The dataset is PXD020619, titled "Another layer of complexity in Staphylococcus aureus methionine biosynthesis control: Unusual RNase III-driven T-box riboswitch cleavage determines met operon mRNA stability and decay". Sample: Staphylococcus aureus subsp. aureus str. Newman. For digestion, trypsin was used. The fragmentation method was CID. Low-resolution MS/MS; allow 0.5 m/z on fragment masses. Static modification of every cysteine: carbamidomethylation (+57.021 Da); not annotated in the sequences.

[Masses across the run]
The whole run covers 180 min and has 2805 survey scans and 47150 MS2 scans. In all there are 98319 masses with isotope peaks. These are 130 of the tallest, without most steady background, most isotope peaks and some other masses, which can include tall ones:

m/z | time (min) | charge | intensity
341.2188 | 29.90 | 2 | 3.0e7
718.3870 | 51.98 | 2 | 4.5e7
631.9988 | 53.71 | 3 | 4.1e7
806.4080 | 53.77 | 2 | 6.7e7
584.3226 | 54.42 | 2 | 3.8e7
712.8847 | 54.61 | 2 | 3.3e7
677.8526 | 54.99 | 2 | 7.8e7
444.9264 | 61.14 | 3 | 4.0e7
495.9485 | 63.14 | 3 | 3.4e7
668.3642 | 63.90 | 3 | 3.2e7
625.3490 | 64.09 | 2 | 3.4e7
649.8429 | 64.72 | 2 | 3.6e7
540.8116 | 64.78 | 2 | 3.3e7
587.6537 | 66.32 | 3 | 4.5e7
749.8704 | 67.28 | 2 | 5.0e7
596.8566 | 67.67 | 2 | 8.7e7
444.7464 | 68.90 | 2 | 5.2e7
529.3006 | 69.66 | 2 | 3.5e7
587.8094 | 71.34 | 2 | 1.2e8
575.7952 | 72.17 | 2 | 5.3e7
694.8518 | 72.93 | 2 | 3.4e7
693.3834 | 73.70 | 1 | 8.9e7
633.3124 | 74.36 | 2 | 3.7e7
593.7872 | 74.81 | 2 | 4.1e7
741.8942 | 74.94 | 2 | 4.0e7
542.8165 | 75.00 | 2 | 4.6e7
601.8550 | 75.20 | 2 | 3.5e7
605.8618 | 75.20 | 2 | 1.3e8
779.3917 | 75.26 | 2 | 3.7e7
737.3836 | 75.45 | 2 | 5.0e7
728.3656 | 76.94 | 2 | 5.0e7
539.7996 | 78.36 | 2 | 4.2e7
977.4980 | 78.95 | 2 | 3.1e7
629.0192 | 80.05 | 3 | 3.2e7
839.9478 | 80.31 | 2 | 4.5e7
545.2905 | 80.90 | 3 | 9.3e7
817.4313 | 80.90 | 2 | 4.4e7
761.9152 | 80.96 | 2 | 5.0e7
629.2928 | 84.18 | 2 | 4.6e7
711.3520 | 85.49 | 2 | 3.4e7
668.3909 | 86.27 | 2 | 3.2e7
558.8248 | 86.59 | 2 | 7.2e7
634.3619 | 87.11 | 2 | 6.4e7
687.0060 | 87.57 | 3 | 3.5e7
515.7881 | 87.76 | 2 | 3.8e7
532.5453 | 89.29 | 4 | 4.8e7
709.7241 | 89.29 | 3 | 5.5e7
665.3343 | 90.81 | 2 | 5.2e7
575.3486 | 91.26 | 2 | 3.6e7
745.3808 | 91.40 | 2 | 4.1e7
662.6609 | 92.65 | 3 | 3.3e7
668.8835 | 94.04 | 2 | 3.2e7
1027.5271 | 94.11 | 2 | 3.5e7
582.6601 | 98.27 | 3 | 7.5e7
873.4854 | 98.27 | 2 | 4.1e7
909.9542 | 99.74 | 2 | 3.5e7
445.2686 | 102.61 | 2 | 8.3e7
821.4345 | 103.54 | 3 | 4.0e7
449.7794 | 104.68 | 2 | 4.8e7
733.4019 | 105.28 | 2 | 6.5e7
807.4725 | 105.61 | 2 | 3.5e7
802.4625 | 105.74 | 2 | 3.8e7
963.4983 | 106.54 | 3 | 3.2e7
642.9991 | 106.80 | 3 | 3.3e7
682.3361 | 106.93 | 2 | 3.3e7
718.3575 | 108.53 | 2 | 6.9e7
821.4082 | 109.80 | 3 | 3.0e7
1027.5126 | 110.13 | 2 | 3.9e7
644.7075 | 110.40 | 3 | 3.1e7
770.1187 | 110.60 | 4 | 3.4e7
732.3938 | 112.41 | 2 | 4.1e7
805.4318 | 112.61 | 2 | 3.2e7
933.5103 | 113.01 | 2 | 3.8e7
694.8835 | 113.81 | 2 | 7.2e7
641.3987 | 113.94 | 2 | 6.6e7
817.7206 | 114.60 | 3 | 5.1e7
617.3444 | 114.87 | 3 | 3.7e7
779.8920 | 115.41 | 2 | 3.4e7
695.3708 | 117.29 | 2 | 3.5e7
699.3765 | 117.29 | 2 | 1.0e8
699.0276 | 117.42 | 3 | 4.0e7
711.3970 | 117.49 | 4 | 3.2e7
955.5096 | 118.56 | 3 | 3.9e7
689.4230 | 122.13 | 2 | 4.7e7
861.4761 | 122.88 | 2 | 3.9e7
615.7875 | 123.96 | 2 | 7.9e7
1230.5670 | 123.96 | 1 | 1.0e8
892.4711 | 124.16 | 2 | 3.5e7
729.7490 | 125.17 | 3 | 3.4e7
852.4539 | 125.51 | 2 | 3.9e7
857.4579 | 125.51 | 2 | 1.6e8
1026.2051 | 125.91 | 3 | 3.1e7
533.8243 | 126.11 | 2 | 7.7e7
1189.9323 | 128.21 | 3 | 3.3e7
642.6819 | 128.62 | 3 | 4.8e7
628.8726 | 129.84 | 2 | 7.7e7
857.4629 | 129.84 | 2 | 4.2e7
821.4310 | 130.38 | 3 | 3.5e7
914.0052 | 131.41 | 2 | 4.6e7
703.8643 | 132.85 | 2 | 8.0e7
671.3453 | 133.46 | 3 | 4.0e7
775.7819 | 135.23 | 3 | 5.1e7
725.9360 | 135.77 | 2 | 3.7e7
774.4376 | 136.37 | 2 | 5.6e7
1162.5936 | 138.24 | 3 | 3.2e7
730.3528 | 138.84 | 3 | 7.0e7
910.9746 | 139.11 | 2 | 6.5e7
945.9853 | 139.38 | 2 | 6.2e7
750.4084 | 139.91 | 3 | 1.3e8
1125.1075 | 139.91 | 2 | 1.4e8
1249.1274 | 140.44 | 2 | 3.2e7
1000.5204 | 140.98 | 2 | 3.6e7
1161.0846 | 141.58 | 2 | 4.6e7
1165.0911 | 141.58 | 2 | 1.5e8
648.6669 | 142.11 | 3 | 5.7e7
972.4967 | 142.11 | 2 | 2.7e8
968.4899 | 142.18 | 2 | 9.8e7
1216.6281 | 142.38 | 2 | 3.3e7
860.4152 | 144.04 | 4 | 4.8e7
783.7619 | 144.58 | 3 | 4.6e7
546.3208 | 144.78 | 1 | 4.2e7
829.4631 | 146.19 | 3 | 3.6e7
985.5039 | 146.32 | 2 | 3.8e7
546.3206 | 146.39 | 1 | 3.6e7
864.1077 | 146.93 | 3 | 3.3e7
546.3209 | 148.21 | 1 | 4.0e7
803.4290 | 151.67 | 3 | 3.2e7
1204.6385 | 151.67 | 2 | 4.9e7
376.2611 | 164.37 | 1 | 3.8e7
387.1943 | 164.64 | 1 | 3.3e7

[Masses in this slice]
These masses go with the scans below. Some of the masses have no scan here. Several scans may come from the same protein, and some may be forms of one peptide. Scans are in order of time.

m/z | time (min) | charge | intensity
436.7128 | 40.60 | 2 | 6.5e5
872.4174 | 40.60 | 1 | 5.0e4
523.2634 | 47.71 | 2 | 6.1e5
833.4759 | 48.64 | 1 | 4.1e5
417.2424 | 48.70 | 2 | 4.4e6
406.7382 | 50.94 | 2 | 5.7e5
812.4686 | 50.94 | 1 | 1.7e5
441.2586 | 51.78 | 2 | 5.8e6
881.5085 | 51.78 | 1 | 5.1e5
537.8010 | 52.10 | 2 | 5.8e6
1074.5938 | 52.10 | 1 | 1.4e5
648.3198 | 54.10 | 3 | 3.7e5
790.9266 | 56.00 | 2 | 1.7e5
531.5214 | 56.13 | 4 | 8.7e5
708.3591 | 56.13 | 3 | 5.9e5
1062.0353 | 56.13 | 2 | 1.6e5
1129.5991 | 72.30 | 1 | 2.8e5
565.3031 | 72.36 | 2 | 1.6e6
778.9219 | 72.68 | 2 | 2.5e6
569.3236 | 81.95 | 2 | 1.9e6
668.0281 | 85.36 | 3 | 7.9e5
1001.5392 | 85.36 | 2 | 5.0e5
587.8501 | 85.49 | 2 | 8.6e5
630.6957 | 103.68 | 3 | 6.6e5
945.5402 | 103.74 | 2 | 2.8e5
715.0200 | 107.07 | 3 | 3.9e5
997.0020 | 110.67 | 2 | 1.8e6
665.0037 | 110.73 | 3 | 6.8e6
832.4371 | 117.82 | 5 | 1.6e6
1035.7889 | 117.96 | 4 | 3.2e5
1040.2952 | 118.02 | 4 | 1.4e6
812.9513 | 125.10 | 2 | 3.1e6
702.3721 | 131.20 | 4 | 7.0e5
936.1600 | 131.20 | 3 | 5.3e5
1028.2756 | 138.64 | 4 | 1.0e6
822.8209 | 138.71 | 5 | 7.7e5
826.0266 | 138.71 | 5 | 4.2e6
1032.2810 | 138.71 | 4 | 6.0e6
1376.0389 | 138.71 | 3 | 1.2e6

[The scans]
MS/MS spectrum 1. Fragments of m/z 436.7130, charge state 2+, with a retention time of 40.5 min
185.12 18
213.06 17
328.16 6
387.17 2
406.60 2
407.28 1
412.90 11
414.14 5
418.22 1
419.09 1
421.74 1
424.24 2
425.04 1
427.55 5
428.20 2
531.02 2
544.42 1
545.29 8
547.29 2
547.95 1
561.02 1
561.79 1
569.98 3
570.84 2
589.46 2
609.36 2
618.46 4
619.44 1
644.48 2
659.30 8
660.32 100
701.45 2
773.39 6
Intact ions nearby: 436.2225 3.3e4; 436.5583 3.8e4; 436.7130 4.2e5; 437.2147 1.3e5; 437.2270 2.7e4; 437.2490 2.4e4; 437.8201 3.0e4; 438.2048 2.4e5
Assigned peaks:
545.29 → y4
660.32 → y5
773.39 → y6
387.17 → y6^2+
213.06 → b2
328.16 → b3
185.12 → y1 or a2
427.55 → parent-H2O^2+
Candidates, best first:
1) VLDMNDR[Label:13C(6)15N(4)] (99%)
Source protein: Formate--tetrahydrofolate ligase (fhs, A6QHR5)

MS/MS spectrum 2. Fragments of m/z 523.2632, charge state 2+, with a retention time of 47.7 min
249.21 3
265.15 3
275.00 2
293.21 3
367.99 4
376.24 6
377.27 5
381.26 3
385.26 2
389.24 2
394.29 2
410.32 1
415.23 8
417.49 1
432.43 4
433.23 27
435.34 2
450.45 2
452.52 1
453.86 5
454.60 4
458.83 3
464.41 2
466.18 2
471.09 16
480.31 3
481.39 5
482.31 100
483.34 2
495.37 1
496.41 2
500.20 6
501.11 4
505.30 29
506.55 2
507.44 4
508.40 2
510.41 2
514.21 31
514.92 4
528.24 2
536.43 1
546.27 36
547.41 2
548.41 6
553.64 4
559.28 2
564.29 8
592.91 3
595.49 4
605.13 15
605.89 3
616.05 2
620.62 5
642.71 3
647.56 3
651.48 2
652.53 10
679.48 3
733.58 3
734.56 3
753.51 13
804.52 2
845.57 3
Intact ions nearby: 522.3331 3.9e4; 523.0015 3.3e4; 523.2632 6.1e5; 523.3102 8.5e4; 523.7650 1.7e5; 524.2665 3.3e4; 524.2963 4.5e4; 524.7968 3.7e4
Assigned peaks:
482.31 → y4
595.49 → y5
652.53 → y6
753.51 → y7
293.21 → b2
564.29 → b5
376.24 → b3-H2O
433.23 → b4-H2O
546.27 → b5-H2O
265.15 → a2
514.21 → parent-H2O^2+
483.34 → y4 isotope
547.41 → b5-H2O isotope
Candidates, best first:
1) EYTGLPAER[Label:13C(6)15N(4)] (99%)
Source protein: L-lactate dehydrogenase 2 (ldh2, A6QK89)

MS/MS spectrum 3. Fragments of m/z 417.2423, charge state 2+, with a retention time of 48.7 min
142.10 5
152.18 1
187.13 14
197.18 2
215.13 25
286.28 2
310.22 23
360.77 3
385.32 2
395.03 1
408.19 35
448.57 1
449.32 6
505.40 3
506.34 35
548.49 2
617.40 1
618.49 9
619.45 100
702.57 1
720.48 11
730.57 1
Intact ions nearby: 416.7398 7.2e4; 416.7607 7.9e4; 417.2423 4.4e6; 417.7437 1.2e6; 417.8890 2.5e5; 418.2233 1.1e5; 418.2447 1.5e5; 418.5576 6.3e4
Assigned peaks:
286.28 → y2
449.32 → y3
506.34 → y4
619.45 → y5
720.48 → y6
360.77 → y6^2+
215.13 → b2
385.32 → b4
197.18 → b2-H2O
187.13 → a2
310.22 → b3-H2O or y5^2+
408.19 → parent-H2O^2+
Candidates, best first:
1) ITIGYTR[Label:13C(6)15N(4)] (99%)
Source protein: Formate--tetrahydrofolate ligase (fhs, A6QHR5)

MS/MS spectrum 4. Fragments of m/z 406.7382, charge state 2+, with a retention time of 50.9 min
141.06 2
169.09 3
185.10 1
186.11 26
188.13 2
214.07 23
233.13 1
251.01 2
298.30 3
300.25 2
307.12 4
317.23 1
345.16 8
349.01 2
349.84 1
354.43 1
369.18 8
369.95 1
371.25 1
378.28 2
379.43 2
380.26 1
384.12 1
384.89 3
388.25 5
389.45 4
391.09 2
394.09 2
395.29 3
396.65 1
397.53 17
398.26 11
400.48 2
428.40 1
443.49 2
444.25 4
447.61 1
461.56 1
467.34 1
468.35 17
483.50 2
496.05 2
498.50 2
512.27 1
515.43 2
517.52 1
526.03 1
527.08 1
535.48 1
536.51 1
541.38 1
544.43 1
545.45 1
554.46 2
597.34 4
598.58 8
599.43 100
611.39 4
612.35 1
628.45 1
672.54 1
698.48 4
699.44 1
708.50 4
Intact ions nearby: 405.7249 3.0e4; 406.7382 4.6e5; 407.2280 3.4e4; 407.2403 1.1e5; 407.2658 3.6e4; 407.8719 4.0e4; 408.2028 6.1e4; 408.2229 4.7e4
Assigned peaks:
298.30 → y2
369.18 → y3
468.35 → y4
599.43 → y5
698.48 → y6
214.07 → b2
345.16 → b3
444.25 → b4
611.39 → b6-NH3
186.11 → a2
397.53 → parent-H2O^2+
612.35 → b6-NH3 isotope
699.44 → y6 isotope
Candidates, best first:
1) NVMVALR[Label:13C(6)15N(4)] (99%)
Source protein: Formate--tetrahydrofolate ligase (fhs, A6QHR5)

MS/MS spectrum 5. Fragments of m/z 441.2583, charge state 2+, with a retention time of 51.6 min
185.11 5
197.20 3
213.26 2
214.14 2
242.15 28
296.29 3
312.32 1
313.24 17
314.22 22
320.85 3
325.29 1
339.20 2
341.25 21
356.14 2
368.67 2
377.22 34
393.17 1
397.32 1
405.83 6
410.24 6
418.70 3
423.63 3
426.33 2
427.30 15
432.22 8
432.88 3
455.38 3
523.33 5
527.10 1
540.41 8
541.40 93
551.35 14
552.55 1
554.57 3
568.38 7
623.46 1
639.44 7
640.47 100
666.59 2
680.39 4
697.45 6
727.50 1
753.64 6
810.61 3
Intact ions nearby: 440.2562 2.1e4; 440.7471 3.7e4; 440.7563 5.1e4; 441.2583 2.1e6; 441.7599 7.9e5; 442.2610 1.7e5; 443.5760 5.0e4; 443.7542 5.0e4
Assigned peaks:
185.11 → y1
314.22 → y2
427.30 → y3
541.40 → y4
640.47 → y5
320.85 → y5^2+
377.22 → y6^2+
810.61 → y7
405.83 → y7^2+
242.15 → b3
341.25 → b4
455.38 → b5
568.38 → b6
697.45 → b7
296.29 → y2-H2O
410.24 → y3-NH3
523.33 → y4-H2O
551.35 → b6-NH3
680.39 → b7-NH3
313.24 → a4
540.41 → a6
Candidates, best first:
1) AGIVNLER[Label:13C(6)15N(4)] (99%)
Source protein: Formate--tetrahydrofolate ligase (fhs, A6QHR5)

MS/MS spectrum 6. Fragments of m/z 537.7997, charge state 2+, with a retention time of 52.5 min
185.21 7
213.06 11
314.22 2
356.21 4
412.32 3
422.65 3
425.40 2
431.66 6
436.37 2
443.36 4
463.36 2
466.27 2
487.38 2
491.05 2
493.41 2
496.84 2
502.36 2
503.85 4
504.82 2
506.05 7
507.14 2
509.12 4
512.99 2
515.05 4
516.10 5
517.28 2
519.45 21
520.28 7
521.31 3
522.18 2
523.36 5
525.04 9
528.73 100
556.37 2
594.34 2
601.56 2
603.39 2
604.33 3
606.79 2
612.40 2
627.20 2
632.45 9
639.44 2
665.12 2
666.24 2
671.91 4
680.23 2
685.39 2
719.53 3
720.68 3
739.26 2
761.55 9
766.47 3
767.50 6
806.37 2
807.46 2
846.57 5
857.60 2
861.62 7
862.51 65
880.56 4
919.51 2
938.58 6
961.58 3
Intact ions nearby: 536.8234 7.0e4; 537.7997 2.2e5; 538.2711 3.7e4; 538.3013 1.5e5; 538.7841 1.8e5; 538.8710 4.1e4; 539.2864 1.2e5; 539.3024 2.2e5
Assigned peaks:
356.21 → y4
519.45 → y5
632.45 → y6
761.55 → y7
862.51 → y8
961.58 → y9
213.06 → b2
443.36 → b4
556.37 → b5
719.53 → b6
185.21 → a2
528.73 → parent-H2O^2+
520.28 → y5 isotope
Candidates, best first:
1) IVTEIYGGSK[Label:13C(6)15N(2)] (99%)
Source protein: Formate--tetrahydrofolate ligase (fhs, A6QHR5)

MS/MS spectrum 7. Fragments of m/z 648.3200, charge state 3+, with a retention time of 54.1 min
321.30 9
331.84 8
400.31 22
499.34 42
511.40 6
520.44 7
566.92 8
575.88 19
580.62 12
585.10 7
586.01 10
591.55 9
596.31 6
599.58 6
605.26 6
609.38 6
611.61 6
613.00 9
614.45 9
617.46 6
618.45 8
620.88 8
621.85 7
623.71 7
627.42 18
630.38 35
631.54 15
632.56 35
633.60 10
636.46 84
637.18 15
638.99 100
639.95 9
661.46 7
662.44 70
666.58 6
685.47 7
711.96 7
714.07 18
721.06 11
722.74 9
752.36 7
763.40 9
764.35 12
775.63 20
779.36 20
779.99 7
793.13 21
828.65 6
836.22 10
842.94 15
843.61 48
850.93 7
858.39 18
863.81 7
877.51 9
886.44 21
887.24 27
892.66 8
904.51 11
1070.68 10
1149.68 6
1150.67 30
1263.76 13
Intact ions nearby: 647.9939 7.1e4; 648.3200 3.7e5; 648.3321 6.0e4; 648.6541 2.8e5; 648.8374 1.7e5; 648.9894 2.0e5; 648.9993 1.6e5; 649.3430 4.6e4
Assigned peaks:
400.31 → y3
499.34 → y4
662.44 → y5
331.84 → y5^2+
775.63 → y6
904.51 → y7
620.88 → y10^2+
721.06 → y12^2+
793.13 → y14^2+
843.61 → y15^2+
520.44 → b10^2+
585.10 → b11^2+
711.96 → y12-H2O^2+
511.40 → b10-H2O^2+
575.88 → b11-H2O^2+
632.56 → b12-H2O^2+
714.07 → b13-H2O^2+
763.40 → b14-H2O^2+
Candidates, best first:
1) EQTGSEAK[Label:13C(6)15N(2)]AEEIYVNTR[Label:13C(6)15N(4)] (99%)
Source protein: L-lactate dehydrogenase 2 (ldh2, A6QK89)

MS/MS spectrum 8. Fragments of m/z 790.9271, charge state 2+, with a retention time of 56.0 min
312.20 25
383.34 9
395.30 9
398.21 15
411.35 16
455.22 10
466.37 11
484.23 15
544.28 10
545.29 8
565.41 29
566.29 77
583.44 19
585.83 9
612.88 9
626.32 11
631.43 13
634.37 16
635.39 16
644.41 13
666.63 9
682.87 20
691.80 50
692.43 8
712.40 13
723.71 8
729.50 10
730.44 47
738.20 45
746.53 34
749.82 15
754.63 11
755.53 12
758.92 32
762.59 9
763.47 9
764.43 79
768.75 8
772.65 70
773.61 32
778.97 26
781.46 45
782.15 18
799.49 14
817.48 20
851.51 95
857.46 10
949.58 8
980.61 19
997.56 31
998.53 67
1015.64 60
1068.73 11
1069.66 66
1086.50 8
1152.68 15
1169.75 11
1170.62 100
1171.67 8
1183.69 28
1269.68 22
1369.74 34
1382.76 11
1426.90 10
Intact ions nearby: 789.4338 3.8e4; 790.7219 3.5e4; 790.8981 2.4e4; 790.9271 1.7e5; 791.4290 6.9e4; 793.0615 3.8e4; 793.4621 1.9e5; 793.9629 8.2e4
Assigned peaks:
398.21 → y4
566.29 → y6
764.43 → y8
851.51 → y9
998.53 → y10
1069.66 → y11
1170.62 → y12
585.83 → y12^2+
1269.68 → y13
1382.76 → y14
691.80 → y14^2+
312.20 → b3
411.35 → b4
583.44 → b6
730.44 → b7
817.48 → b8
1015.64 → b10
1183.69 → b12
1369.74 → b14
1426.90 → b15
565.41 → b6-H2O
712.40 → b7-H2O
799.49 → b8-H2O
997.56 → b10-H2O
383.34 → a4
781.46 → parent-H2O^2+
1171.67 → y12 isotope
Candidates, best first:
1) VVLVTAM[Oxidation]SPTPAGEGK[Label:13C(6)15N(2)] (99%)
Source protein: Formate--tetrahydrofolate ligase (fhs, A6QHR5)

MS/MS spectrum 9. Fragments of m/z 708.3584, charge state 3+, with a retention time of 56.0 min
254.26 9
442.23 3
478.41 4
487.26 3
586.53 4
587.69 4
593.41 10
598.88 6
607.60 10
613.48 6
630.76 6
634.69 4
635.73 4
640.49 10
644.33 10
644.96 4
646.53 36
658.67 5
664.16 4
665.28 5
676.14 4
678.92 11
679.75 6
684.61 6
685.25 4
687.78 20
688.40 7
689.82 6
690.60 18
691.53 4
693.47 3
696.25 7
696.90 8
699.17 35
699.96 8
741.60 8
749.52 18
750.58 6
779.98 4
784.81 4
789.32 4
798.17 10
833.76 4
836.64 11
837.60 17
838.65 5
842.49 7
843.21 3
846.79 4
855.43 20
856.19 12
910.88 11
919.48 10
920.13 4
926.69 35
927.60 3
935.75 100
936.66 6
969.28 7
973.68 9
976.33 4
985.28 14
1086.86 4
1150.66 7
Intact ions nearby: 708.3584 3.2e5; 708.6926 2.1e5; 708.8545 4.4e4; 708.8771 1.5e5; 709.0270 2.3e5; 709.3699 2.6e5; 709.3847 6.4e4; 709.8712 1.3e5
Assigned peaks:
254.26 → y2
749.52 → y7
836.64 → y8
973.68 → y9
587.69 → y11^2+
684.61 → y13^2+
741.60 → y14^2+
798.17 → y15^2+
855.43 → y16^2+
919.48 → y17^2+
969.28 → y18^2+
646.53 → y18^3+
1150.66 → b11
644.33 → b12^2+
687.78 → b13^2+
779.98 → b15^2+
935.75 → b18^2+
985.28 → b19^2+
926.69 → b18-H2O^2+
678.92 → b13-H2O^2+ or y19-H2O^3+
750.58 → y7 isotope
Candidates, best first:
1) ADVQDLNHGTVHSPSPVDVK[Label:13C(6)15N(2)] (99%)
Source protein: L-lactate dehydrogenase 2 (ldh2, A6QK89)

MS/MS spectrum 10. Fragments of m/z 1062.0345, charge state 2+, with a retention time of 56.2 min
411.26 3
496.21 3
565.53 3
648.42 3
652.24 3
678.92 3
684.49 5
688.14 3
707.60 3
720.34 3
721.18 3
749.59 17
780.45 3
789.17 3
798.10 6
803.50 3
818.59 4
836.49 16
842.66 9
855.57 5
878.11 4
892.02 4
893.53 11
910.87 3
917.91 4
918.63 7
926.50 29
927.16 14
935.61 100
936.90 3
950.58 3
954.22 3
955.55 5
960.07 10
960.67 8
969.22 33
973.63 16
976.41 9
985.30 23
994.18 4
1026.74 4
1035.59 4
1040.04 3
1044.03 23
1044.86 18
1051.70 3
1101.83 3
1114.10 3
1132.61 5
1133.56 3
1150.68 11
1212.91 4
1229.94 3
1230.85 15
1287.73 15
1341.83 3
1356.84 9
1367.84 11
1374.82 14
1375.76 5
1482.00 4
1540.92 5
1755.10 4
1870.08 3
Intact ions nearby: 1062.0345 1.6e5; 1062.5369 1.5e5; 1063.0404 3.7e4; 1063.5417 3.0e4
The same neutral mass as scan 9, at another charge and at about the same time. Shared peaks include that scan's b19^2+, y7, y8, y9, y13^2+, y15^2+, y16^2+ and y18^2+.
Assigned peaks:
565.53 → y5
749.59 → y7
836.49 → y8
973.63 → y9
1230.85 → y12
1367.84 → y13
684.49 → y13^2+
1482.00 → y14
798.10 → y15^2+
855.57 → y16^2+
969.22 → y18^2+
1026.74 → y19^2+
893.53 → b8
950.58 → b9
1051.70 → b10
1150.68 → b11
1287.73 → b12
1374.82 → b13
1755.10 → b17
1870.08 → b18
935.61 → b18^2+
985.30 → b19^2+
818.59 → y8-H2O
955.55 → y9-H2O
960.07 → y18-H2O^2+
1132.61 → b11-H2O
1356.84 → b13-H2O
1540.92 → b15-H2O
926.50 → b18-H2O^2+
1375.76 → b13 isotope
Candidates, best first:
1) ADVQDLNHGTVHSPSPVDVK[Label:13C(6)15N(2)] (99%)
Source protein: L-lactate dehydrogenase 2 (ldh2, A6QK89)

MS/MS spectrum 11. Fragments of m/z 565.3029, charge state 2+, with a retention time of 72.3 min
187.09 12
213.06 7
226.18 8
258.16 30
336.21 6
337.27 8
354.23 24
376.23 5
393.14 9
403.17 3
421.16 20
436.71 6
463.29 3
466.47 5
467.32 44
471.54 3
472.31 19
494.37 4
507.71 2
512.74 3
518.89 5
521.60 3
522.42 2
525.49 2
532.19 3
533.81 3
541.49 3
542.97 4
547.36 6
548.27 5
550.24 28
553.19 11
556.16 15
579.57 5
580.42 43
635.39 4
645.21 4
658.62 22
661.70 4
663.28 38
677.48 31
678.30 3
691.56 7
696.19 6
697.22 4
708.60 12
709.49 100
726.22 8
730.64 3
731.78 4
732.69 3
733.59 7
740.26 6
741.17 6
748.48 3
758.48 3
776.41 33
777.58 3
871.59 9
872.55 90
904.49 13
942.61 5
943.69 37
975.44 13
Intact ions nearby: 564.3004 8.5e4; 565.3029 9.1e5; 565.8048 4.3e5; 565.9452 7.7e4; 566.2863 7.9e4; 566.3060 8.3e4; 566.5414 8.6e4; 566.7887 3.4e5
Assigned peaks:
226.18 → y2
354.23 → y3
467.32 → y4
580.42 → y5
709.49 → y6
872.55 → y7
943.69 → y8
472.31 → y8^2+
187.09 → b2
258.16 → b3
421.16 → b4
550.24 → b5
663.28 → b6
776.41 → b7
904.49 → b8
975.44 → b9
336.21 → y3-H2O
337.27 → y3-NH3
403.17 → b4-H2O
532.19 → b5-H2O
758.48 → b7-H2O
393.14 → a4
556.16 → parent-H2O^2+
777.58 → b7 isotope
Candidates, best first:
1) DAAYEIIQAK[Label:13C(6)15N(2)] (99%)
Source protein: L-lactate dehydrogenase 2 (ldh2, A6QK89)

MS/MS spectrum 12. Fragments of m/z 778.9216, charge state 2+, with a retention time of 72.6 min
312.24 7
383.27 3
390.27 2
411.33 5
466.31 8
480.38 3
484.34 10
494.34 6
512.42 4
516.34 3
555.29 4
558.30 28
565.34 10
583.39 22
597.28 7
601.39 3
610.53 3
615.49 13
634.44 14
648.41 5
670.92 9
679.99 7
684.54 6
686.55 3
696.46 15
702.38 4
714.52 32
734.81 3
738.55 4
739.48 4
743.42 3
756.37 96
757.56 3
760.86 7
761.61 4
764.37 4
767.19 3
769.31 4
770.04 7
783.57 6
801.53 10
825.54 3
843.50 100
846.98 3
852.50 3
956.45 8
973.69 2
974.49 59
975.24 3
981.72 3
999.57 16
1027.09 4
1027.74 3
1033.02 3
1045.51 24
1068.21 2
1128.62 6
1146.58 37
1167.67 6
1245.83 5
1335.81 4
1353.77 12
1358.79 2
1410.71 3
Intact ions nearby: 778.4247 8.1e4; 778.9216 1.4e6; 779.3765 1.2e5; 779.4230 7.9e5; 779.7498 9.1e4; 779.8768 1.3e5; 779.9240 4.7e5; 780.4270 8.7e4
Relative to scan 8, the neutral mass is about 24.01 Da lighter. Recurring here: scan 8's b3, b4 and b6. Shifted by that mass, divided by the ion's charge: scan 8's y10 to 974.49, y11 to 1045.51, y12 to 1146.58, y14 to 1358.79, y14^2+ to 679.99.
Assigned peaks:
390.27 → y4
558.30 → y6
756.37 → y8
843.50 → y9
974.49 → y10
1045.51 → y11
1146.58 → y12
1358.79 → y14
679.99 → y14^2+
312.24 → b3
411.33 → b4
512.42 → b5
583.39 → b6
714.52 → b7
801.53 → b8
999.57 → b10
1167.67 → b12
1353.77 → b14
1410.71 → b15
956.45 → y10-H2O
1128.62 → y12-H2O
670.92 → y14-H2O^2+
494.34 → b5-H2O
565.34 → b6-H2O
696.46 → b7-H2O
783.57 → b8-H2O
1335.81 → b14-H2O
383.27 → a4
484.34 → a5
770.04 → parent-H2O^2+
757.56 → y8 isotope
Candidates, best first:
1) VVLVTAMSPTPAGEGK (99%)
Source protein: Formate--tetrahydrofolate ligase (fhs, A6QHR5)

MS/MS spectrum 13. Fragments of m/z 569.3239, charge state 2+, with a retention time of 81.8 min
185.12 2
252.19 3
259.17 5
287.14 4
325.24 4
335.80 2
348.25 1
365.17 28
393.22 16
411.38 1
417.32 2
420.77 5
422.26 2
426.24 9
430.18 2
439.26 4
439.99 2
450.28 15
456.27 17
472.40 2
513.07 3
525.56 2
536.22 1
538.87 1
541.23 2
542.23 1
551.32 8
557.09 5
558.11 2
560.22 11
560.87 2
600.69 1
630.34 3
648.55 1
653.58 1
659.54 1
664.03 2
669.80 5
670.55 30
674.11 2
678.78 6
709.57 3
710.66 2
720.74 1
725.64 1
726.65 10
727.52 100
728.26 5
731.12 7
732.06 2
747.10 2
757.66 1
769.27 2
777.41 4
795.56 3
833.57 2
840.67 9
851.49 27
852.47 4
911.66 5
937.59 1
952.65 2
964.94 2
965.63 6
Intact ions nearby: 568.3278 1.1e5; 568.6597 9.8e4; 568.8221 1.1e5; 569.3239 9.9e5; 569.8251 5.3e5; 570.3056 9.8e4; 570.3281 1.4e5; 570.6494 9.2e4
Assigned peaks:
325.24 → y3
472.40 → y4
670.55 → y6
727.52 → y7
840.67 → y8
911.66 → y9
456.27 → y9^2+
709.57 → y7-H2O
393.22 → b4-H2O
450.28 → b5-H2O
795.56 → b8-H2O
965.63 → b10-H2O
560.22 → parent-H2O^2+
710.66 → y7-H2O isotope
Candidates, best first:
1) EPALGPTFGIK[Label:13C(6)15N(2)] (99%)
Source protein: Formate--tetrahydrofolate ligase (fhs, A6QHR5)

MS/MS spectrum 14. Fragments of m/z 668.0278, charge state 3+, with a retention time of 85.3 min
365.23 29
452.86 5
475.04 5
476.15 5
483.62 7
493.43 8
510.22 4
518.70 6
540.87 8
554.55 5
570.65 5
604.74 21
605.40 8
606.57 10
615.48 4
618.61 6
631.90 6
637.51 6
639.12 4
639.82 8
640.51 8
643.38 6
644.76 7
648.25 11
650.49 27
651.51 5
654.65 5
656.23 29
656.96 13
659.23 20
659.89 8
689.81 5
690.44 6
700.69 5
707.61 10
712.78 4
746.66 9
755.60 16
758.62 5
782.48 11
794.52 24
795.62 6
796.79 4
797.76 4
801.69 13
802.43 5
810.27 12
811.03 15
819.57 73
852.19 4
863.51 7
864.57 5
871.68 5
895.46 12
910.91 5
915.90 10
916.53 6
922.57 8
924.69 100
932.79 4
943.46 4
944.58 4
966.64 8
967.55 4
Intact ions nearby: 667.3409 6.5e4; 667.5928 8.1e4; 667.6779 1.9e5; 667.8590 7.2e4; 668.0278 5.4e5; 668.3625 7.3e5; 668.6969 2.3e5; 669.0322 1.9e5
Assigned peaks:
365.23 → y3
493.43 → y4
606.57 → y5
707.61 → y6
794.52 → y7
922.57 → y8
895.46 → b8
966.64 → b9
540.87 → b10^2+
604.74 → b11^2+
648.25 → b12^2+
755.60 → b14^2+
819.57 → b15^2+
924.69 → b17^2+
746.66 → b14-H2O^2+
782.48 → b7 or y14^2+
795.62 → y7 isotope
967.55 → b9 isotope
Candidates, best first:
1) THLSDLDIANQSTLQPIK[Label:13C(6)15N(2)] (99%)
Source protein: Formate--tetrahydrofolate ligase (fhs, A6QHR5)

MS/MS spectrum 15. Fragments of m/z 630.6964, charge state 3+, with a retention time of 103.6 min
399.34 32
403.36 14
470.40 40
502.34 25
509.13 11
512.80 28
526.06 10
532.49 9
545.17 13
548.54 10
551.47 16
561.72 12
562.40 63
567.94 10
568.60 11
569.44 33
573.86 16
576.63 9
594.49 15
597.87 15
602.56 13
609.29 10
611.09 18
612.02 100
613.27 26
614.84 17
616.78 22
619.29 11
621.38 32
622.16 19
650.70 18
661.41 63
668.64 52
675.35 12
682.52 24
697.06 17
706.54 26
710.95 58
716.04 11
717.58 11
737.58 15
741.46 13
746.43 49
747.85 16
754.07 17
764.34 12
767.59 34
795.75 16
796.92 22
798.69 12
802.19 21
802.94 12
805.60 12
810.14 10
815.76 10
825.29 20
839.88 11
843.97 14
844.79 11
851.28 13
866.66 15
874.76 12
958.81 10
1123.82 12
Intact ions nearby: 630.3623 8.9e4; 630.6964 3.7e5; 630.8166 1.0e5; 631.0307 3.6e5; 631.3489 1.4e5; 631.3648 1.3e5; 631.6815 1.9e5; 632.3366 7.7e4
Assigned peaks:
399.34 → y3
470.40 → y4
569.44 → y5
668.64 → y6
767.59 → y7
866.66 → y8
611.09 → y12^2+
512.80 → b10^2+
562.40 → b11^2+
612.02 → b12^2+
661.41 → b13^2+
710.95 → b14^2+
746.43 → b15^2+
796.92 → b16^2+
551.47 → y5-H2O
Candidates, best first:
1) VR[Label:13C(6)15N(4)]EAGFDPAAVVVVATIR[Label:13C(6)15N(4)] (90%)
Source protein: Formate--tetrahydrofolate ligase (fhs, A6QHR5)

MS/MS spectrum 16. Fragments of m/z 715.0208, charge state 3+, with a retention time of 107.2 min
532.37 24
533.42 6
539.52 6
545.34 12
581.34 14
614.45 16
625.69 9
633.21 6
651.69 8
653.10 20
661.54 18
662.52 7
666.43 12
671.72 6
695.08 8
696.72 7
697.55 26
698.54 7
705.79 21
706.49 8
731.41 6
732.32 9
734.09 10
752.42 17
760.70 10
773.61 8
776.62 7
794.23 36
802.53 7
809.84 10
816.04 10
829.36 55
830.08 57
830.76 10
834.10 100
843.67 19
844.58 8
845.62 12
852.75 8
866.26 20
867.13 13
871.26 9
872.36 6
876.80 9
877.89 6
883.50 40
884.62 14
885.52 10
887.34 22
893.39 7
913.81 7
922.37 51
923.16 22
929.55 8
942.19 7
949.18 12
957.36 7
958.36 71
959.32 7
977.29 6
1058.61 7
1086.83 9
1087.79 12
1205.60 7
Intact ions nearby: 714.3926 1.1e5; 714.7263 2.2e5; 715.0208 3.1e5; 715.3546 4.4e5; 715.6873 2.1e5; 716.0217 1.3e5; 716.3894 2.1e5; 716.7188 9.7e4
Assigned peaks:
794.23 → y14^2+
843.67 → y15^2+
887.34 → y16^2+
922.37 → y17^2+
958.36 → y18^2+
614.45 → b7
1058.61 → b11
Candidates, best first:
1) DIAASVGISEDALEPYGHYK[Label:13C(6)15N(2)] (70%)
Source protein: Formate--tetrahydrofolate ligase (fhs, A6QHR5), if the peptide is right

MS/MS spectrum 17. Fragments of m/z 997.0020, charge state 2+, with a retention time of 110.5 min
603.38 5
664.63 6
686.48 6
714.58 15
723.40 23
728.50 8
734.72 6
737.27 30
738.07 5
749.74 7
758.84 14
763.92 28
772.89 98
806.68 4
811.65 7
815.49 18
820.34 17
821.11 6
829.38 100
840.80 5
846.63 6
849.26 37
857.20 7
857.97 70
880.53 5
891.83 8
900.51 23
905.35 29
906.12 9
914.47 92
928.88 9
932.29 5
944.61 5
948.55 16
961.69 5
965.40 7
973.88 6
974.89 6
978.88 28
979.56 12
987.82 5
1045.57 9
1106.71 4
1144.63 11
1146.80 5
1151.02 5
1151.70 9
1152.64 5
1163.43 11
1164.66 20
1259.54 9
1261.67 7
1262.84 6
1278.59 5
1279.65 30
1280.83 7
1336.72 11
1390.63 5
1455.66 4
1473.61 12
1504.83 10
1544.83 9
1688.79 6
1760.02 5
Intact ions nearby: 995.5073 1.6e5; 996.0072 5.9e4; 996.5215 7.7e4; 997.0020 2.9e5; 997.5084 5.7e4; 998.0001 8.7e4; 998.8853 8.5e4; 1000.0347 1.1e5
Assigned peaks:
714.58 → y7
829.38 → y8
944.61 → y9
1045.57 → y10
1144.63 → y11
1259.54 → y12
1390.63 → y13
1504.83 → y14
1688.79 → y16
1760.02 → y17
880.53 → y17^2+
928.88 → y18^2+
603.38 → b6
849.26 → b8
948.55 → b9
1164.66 → b11
1279.65 → b12
1336.72 → b13
1473.61 → b14
737.27 → b14^2+
1544.83 → b15
772.89 → b15^2+
857.97 → b17^2+
914.47 → b18^2+
1146.80 → b11-H2O
1261.67 → b12-H2O
1455.66 → b14-H2O
1262.84 → b12-H2O isotope
1280.83 → b12 isotope
Candidates, best first:
1) K[Label:13C(6)15N(2)]PAALNMDVTDDGHAIGLF (99%)
Source protein: Formate--tetrahydrofolate ligase (fhs, A6QHR5)

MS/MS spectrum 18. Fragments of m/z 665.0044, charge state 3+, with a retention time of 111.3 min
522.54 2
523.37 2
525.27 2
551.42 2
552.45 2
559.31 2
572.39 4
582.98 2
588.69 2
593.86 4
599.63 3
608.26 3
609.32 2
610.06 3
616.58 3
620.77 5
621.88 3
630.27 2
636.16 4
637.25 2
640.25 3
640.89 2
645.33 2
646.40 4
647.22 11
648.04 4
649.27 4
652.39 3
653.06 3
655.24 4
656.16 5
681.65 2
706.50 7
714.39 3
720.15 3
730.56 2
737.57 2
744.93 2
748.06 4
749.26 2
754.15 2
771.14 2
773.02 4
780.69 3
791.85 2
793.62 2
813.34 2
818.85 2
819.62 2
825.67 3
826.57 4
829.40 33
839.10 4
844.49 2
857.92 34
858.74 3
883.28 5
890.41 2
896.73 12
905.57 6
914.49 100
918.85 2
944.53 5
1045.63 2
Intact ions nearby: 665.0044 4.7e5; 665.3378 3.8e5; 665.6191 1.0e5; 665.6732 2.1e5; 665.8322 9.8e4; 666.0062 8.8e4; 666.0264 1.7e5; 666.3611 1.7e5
The same neutral mass as scan 17, at another charge. Recurring here: that scan's b17^2+, b18^2+, y7, y8, y9 and y10.
Assigned peaks:
714.39 → y7
829.40 → y8
944.53 → y9
1045.63 → y10
857.92 → b17^2+
914.49 → b18^2+
Candidates, best first:
1) K[Label:13C(6)15N(2)]PAALNMDVTDDGHAIGLF (99%)
Source protein: Formate--tetrahydrofolate ligase (fhs, A6QHR5)

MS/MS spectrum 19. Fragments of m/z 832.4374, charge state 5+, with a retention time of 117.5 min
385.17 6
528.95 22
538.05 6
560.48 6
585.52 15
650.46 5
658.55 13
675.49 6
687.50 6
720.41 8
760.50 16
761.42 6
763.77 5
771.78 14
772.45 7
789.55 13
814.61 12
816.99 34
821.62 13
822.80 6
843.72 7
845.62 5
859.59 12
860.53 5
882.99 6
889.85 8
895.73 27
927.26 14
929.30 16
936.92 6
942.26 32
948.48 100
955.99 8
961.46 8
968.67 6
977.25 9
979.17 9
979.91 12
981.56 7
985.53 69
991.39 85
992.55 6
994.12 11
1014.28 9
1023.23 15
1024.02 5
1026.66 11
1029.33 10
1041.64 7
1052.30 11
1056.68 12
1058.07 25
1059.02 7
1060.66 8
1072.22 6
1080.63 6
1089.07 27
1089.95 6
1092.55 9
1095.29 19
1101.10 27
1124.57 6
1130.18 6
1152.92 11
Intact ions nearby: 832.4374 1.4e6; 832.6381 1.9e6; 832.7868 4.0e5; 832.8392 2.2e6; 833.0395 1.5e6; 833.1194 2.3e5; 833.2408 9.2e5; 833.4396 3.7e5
Assigned peaks:
658.55 → y6
771.78 → y7
1152.92 → y22^2+
895.73 → y26^3+
948.48 → y28^3+
991.39 → y29^3+
1029.33 → y30^3+
760.50 → b7
859.59 → b8
538.05 → b10^2+
687.50 → b13^2+
1092.55 → b32^3+
985.53 → y29-H2O^3+
1056.68 → b10-H2O
761.42 → b7 isotope
860.53 → b8 isotope
Candidates, best first:
1) DAIK[Label:13C(6)15N(2)]PNLVQSIEGTPALVHGGPFANIAHGCNSILATETAR[Label:13C(6)15N(4)] (90%)
Source protein: Formate--tetrahydrofolate ligase (fhs, A6QHR5)

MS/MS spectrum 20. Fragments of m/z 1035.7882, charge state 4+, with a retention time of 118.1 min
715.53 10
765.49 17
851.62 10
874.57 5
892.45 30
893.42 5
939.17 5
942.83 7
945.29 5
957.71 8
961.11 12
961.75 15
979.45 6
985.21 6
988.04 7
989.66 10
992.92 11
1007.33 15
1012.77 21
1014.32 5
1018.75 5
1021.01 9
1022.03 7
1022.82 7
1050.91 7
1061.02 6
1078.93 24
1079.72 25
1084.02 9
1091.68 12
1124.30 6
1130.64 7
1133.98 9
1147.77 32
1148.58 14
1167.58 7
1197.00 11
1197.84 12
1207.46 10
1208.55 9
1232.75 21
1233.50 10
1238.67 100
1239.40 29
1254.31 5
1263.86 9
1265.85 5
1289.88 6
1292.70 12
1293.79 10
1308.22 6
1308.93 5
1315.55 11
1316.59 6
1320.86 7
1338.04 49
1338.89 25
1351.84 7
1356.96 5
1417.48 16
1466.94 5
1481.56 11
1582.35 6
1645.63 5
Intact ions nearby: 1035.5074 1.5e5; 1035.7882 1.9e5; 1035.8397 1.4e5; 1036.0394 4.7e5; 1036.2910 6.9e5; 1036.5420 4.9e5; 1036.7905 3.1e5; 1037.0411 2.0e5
Assigned peaks:
1292.70 → y12
715.53 → y13^2+
1050.91 → y20^2+
1078.93 → y21^2+
1147.77 → y22^2+
765.49 → y22^3+
1197.00 → y23^2+
1338.04 → y26^2+
892.45 → y26^3+
1481.56 → y29^2+
988.04 → y29^3+
1645.63 → y32^2+
1238.67 → y36^3+
851.62 → b8
979.45 → b9
1308.93 → b12
1466.94 → b14
992.92 → b19^2+
1021.01 → b20^2+
1207.46 → b24^2+
1320.86 → b26^2+
961.75 → y9 or b9-H2O
1293.79 → y12 isotope
Candidates, best first:
1) DAIKPNLVQSIEGTPALVHGGPFANIAHGCNSILATETAR (98%)
Source protein: Formate--tetrahydrofolate ligase (fhs, A6QHR5)

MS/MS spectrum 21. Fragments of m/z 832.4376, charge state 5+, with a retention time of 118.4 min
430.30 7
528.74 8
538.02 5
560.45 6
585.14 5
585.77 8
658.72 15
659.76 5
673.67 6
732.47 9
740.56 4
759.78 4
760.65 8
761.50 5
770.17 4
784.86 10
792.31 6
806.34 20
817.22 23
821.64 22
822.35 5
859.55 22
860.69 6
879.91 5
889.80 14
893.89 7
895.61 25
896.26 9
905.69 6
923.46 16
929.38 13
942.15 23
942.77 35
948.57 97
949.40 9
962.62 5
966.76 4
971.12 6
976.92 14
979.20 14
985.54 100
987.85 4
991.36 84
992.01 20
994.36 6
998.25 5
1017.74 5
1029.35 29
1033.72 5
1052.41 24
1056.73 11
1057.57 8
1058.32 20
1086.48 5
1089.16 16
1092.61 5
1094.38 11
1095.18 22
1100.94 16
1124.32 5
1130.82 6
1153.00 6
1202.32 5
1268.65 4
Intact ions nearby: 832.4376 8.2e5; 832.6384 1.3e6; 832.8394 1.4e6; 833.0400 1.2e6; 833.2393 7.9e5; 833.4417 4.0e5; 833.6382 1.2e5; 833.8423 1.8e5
The same precursor as scan 19. The peaks in common include scan 19's b7, b8, y26^3+, y28^3+ and y29^3+.
Assigned peaks:
895.61 → y26^3+
929.38 → y27^3+
948.57 → y28^3+
991.36 → y29^3+
1100.94 → y32^3+
760.65 → b7
859.55 → b8
430.30 → b8^2+
1056.73 → b10-H2O
732.47 → a7
985.54 → y29-H2O^3+ or y29-NH3^3+
761.50 → b7 isotope
860.69 → b8 isotope
1057.57 → b10-H2O isotope
Candidates, best first:
1) DAIK[Label:13C(6)15N(2)]PNLVQSIEGTPALVHGGPFANIAHGCNSILATETAR[Label:13C(6)15N(4)] (85%)
Source protein: Formate--tetrahydrofolate ligase (fhs, A6QHR5)

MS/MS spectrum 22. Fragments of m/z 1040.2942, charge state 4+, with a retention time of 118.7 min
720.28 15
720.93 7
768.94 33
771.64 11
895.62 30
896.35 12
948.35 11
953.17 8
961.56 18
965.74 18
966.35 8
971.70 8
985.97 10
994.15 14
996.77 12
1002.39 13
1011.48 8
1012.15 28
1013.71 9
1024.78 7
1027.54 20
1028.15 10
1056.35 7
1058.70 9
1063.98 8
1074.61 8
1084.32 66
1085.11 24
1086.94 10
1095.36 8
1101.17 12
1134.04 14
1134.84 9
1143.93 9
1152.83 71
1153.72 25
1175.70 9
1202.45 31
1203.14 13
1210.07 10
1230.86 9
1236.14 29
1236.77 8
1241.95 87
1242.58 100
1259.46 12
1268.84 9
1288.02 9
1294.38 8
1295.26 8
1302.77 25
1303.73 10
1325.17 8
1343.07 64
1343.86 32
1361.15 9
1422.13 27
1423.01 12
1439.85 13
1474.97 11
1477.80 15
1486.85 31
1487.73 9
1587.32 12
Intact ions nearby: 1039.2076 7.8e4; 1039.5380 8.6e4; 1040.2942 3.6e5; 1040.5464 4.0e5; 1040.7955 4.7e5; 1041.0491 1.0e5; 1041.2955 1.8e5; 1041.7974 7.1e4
The same neutral mass as scan 19, at another charge. Recurring here: scan 19's y7, y22^2+ and y28^3+.
Assigned peaks:
771.64 → y7
971.70 → y9
1302.77 → y12
1439.85 → y13
1084.32 → y21^2+
1152.83 → y22^2+
768.94 → y22^3+
1202.45 → y23^2+
1294.38 → y25^2+
1343.07 → y26^2+
1422.13 → y28^2+
948.35 → y28^3+
1241.95 → y36^3+
1074.61 → b10
1474.97 → b14
996.77 → b19^2+
1175.70 → b23^2+
953.17 → b28^3+
1303.73 → y12 isotope
Candidates, best first:
1) DAIK[Label:13C(6)15N(2)]PNLVQSIEGTPALVHGGPFANIAHGCNSILATETAR[Label:13C(6)15N(4)] (90%)
Source protein: Formate--tetrahydrofolate ligase (fhs, A6QHR5)

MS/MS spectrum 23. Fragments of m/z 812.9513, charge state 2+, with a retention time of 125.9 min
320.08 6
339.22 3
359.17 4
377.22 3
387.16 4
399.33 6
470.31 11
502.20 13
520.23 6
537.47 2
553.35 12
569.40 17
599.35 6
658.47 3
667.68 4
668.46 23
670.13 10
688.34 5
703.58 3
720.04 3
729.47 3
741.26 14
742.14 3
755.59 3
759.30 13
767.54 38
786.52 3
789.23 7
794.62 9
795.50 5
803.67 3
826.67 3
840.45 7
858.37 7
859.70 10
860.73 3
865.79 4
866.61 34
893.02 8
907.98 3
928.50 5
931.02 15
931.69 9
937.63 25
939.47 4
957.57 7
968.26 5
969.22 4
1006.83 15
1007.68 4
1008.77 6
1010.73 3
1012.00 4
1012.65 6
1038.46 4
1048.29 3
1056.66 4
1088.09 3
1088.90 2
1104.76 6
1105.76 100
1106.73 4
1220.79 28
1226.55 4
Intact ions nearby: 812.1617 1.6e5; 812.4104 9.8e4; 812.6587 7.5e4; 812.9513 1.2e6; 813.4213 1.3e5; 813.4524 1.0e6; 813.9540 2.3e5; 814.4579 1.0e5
Compared with scan 15, this peptide measures about 265.18 Da lighter. The peaks in common include that scan's y3, y4, y5, y6, y7 and y8.
Assigned peaks:
399.33 → y3
470.31 → y4
569.40 → y5
668.46 → y6
767.54 → y7
866.61 → y8
937.63 → y9
1008.77 → y10
1105.76 → y11
553.35 → y11^2+
1220.79 → y12
520.23 → b5
688.34 → b7
759.30 → b8
858.37 → b9
957.57 → b10
1056.66 → b11
387.16 → b4-H2O
502.20 → b5-H2O
599.35 → b6-H2O
741.26 → b8-H2O
840.45 → b9-H2O
939.47 → b10-H2O
1038.46 → b11-H2O
377.22 → a4
742.14 → b8-H2O isotope
1106.73 → y11 isotope
Candidates, best first:
1) EAGFDPAAVVVVATIR[Label:13C(6)15N(4)] (99%)
Source protein: Formate--tetrahydrofolate ligase (fhs, A6QHR5)

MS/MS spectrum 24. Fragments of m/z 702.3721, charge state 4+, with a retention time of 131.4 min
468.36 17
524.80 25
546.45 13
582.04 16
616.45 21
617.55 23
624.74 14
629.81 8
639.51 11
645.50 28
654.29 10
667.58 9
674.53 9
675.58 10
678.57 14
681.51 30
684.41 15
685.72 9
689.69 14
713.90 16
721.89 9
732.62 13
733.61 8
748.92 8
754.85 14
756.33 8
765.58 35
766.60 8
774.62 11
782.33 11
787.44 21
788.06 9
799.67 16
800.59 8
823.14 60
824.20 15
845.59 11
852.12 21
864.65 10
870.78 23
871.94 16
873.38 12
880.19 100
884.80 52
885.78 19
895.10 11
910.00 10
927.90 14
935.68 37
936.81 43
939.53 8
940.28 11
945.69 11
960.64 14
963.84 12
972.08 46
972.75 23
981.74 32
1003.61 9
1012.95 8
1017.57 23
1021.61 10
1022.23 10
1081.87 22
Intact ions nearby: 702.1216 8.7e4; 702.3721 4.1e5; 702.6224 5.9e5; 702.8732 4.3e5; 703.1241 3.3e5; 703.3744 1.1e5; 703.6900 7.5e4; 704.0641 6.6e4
Assigned peaks:
546.45 → y4
645.50 → y5
774.62 → y6
845.59 → y7
960.64 → y8
713.90 → y12^2+
787.44 → y13^2+
880.19 → y15^2+
936.81 → y16^2+
972.08 → y17^2+
1021.61 → y18^2+
765.58 → b7
864.65 → b8
935.68 → b9
582.04 → b11^2+
617.55 → b12^2+
981.74 → b18^2+
1081.87 → b20^2+
756.33 → y6-H2O
823.14 → y14^2+ or y22^3+
766.60 → b7 isotope
Candidates, best first:
1) K[Label:13C(6)15N(2)]FGVEPVVAINAFIHDTDAEVEYVK[Label:13C(6)15N(2)] (99%)
Source protein: Formate--tetrahydrofolate ligase (fhs, A6QHR5)

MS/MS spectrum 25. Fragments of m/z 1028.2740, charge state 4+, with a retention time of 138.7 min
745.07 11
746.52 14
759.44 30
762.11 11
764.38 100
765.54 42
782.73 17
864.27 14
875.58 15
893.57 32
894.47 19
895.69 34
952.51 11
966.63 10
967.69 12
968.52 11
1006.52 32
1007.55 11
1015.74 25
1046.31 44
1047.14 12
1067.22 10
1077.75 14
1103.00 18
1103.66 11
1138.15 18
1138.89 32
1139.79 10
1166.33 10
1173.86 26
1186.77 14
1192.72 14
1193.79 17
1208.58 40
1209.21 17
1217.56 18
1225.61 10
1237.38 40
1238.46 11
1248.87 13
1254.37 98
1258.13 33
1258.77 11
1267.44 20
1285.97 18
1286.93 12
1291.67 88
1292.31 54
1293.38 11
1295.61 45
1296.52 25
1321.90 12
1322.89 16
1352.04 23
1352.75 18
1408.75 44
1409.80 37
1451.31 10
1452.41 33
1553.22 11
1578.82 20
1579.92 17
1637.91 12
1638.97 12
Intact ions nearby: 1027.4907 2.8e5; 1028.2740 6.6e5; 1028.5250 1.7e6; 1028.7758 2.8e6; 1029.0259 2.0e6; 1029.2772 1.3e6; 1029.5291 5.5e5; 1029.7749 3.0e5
Assigned peaks:
764.38 → y6
893.57 → y7
1006.52 → y8
1077.75 → y9
1192.72 → y10
1408.75 → y12
1578.82 → y14
1237.38 → y23^2+
1291.67 → y36^3+
895.69 → b8
966.63 → b9
1208.58 → b11
1637.91 → b15
1046.31 → b19^2+
1103.00 → b20^2+
1138.15 → b21^2+
1173.86 → b22^2+
1217.56 → b23^2+
1352.04 → b26^2+
1553.22 → b30^2+
1295.61 → b12 or b25^2+
765.54 → y6 isotope
894.47 → y7 isotope
1007.55 → y8 isotope
1409.80 → y12 isotope
1579.92 → y14 isotope
1638.97 → b15 isotope
Candidates, best first:
1) THLSDLDIANQSTLQPIKDIAASVGISEDALEPYGHYK (99%)
Source protein: Formate--tetrahydrofolate ligase (fhs, A6QHR5)

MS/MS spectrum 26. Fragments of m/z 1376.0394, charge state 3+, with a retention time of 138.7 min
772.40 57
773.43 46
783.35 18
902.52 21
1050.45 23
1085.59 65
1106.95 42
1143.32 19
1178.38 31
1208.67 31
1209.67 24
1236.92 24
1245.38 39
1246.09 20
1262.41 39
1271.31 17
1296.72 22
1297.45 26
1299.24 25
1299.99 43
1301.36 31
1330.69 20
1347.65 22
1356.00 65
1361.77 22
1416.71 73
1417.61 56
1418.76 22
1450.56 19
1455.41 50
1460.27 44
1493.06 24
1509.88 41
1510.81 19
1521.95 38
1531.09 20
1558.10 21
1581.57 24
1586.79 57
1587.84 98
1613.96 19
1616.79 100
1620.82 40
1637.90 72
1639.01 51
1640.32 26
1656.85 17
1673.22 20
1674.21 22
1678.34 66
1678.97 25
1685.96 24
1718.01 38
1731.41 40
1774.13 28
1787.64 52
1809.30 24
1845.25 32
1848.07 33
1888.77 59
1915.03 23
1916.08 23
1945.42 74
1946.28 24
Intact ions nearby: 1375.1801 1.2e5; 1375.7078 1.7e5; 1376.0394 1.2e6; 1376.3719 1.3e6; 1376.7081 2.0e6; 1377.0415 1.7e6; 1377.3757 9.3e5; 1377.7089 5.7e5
Compared with scan 25, the neutral mass is about 16.03 Da heavier. The peaks in common include scan 25's b11 and b15. Shifted by that mass, divided by the ion's charge: that scan's y23^2+ to 1245.38, y36^3+ to 1296.72.
Assigned peaks:
772.40 → y6
1085.59 → y9
1416.71 → y12
1586.79 → y14
1685.96 → y15
1915.03 → y18
1245.38 → y23^2+
1616.79 → y30^2+
1673.22 → y31^2+
1296.72 → y36^3+
1208.67 → b11
1509.88 → b14
1637.90 → b15
1848.07 → b17
1050.45 → b19^2+
1106.95 → b20^2+
1299.24 → b25^2+
1356.00 → b26^2+
1678.34 → b32^2+
1620.82 → b15-NH3
1209.67 → b11 isotope
1417.61 → y12 isotope
1510.81 → b14 isotope
1639.01 → b15 isotope
1916.08 → y18 isotope
Candidates, best first:
1) THLSDLDIANQSTLQPIK[Label:13C(6)15N(2)]DIAASVGISEDALEPYGHYK[Label:13C(6)15N(2)] (90%)
Source protein: Formate--tetrahydrofolate ligase (fhs, A6QHR5)

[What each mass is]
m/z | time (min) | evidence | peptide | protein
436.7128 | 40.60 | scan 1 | VLDMNDR[Label:13C(6)15N(4)] | fhs
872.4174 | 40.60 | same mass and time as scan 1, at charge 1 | VLDMNDR[Label:13C(6)15N(4)] | fhs
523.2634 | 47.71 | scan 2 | EYTGLPAER[Label:13C(6)15N(4)] | ldh2
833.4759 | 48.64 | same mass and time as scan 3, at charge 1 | ITIGYTR[Label:13C(6)15N(4)] | fhs
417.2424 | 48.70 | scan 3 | ITIGYTR[Label:13C(6)15N(4)] | fhs
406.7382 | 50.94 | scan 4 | NVMVALR[Label:13C(6)15N(4)] | fhs
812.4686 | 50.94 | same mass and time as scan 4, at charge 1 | NVMVALR[Label:13C(6)15N(4)] | fhs
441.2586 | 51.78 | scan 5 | AGIVNLER[Label:13C(6)15N(4)] | fhs
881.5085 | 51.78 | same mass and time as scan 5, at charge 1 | AGIVNLER[Label:13C(6)15N(4)] | fhs
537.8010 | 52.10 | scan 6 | IVTEIYGGSK[Label:13C(6)15N(2)] | fhs
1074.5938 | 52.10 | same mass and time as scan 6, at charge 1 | IVTEIYGGSK[Label:13C(6)15N(2)] | fhs
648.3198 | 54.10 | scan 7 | EQTGSEAK[Label:13C(6)15N(2)]AEEIYVNTR[Label:13C(6)15N(4)] | ldh2
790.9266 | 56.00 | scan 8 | VVLVTAM[Oxidation]SPTPAGEGK[Label:13C(6)15N(2)] | fhs
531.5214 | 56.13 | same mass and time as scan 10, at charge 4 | ADVQDLNHGTVHSPSPVDVK[Label:13C(6)15N(2)] | ldh2
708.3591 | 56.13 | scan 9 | ADVQDLNHGTVHSPSPVDVK[Label:13C(6)15N(2)] | ldh2
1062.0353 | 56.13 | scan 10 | ADVQDLNHGTVHSPSPVDVK[Label:13C(6)15N(2)] | ldh2
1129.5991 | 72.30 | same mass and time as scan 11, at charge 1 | DAAYEIIQAK[Label:13C(6)15N(2)] | ldh2
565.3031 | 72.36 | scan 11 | DAAYEIIQAK[Label:13C(6)15N(2)] | ldh2
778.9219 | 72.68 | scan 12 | VVLVTAMSPTPAGEGK | fhs
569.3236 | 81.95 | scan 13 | EPALGPTFGIK[Label:13C(6)15N(2)] | fhs
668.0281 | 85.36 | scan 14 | THLSDLDIANQSTLQPIK[Label:13C(6)15N(2)] | fhs
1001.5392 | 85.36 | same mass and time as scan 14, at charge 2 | THLSDLDIANQSTLQPIK[Label:13C(6)15N(2)] | fhs
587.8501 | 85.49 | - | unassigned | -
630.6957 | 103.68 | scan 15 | VR[Label:13C(6)15N(4)]EAGFDPAAVVVVATIR[Label:13C(6)15N(4)] | fhs
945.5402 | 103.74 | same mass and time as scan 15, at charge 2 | VR[Label:13C(6)15N(4)]EAGFDPAAVVVVATIR[Label:13C(6)15N(4)] | fhs
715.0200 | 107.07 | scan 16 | DIAASVGISEDALEPYGHYK[Label:13C(6)15N(2)] (uncertain) | fhs, if the peptide is right
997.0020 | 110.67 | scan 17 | K[Label:13C(6)15N(2)]PAALNMDVTDDGHAIGLF | fhs
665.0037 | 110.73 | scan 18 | K[Label:13C(6)15N(2)]PAALNMDVTDDGHAIGLF | fhs
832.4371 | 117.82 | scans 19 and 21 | DAIK[Label:13C(6)15N(2)]PNLVQSIEGTPALVHGGPFANIAHGCNSILATETAR[Label:13C(6)15N(4)] | fhs
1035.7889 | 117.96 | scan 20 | DAIKPNLVQSIEGTPALVHGGPFANIAHGCNSILATETAR | fhs
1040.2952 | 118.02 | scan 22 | DAIK[Label:13C(6)15N(2)]PNLVQSIEGTPALVHGGPFANIAHGCNSILATETAR[Label:13C(6)15N(4)] | fhs
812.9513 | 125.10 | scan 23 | EAGFDPAAVVVVATIR[Label:13C(6)15N(4)] | fhs
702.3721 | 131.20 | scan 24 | K[Label:13C(6)15N(2)]FGVEPVVAINAFIHDTDAEVEYVK[Label:13C(6)15N(2)] | fhs
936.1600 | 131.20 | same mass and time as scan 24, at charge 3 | K[Label:13C(6)15N(2)]FGVEPVVAINAFIHDTDAEVEYVK[Label:13C(6)15N(2)] | fhs
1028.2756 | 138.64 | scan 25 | THLSDLDIANQSTLQPIKDIAASVGISEDALEPYGHYK | fhs
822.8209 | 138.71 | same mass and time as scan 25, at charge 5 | THLSDLDIANQSTLQPIKDIAASVGISEDALEPYGHYK | fhs
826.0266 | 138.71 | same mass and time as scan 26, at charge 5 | THLSDLDIANQSTLQPIK[Label:13C(6)15N(2)]DIAASVGISEDALEPYGHYK[Label:13C(6)15N(2)] | fhs
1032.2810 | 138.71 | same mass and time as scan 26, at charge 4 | THLSDLDIANQSTLQPIK[Label:13C(6)15N(2)]DIAASVGISEDALEPYGHYK[Label:13C(6)15N(2)] | fhs
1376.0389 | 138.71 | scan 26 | THLSDLDIANQSTLQPIK[Label:13C(6)15N(2)]DIAASVGISEDALEPYGHYK[Label:13C(6)15N(2)] | fhs

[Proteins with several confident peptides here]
- Scans 1, 3, 4, 5, 6, 8, 12, 13, 14, 15, 17, 18, 19, 20, 21, 22, 23, 24, 25 and 26: 14 peptides of Formate--tetrahydrofolate ligase (fhs, A6QHR5). These scans cover residues 2-39, 56-71, 88-105, 166-172, 222-228, 250-289, 315-332, 355-362, 369-393, 450-459 and 537-555 of its 555 residues. Scan 16 may belong here too.
- Scans 2, 7, 9, 10 and 11: 4 peptides of L-lactate dehydrogenase 2 (ldh2, A6QK89). These scans cover residues 45-64, 134-142 and 202-228 of its 319 residues.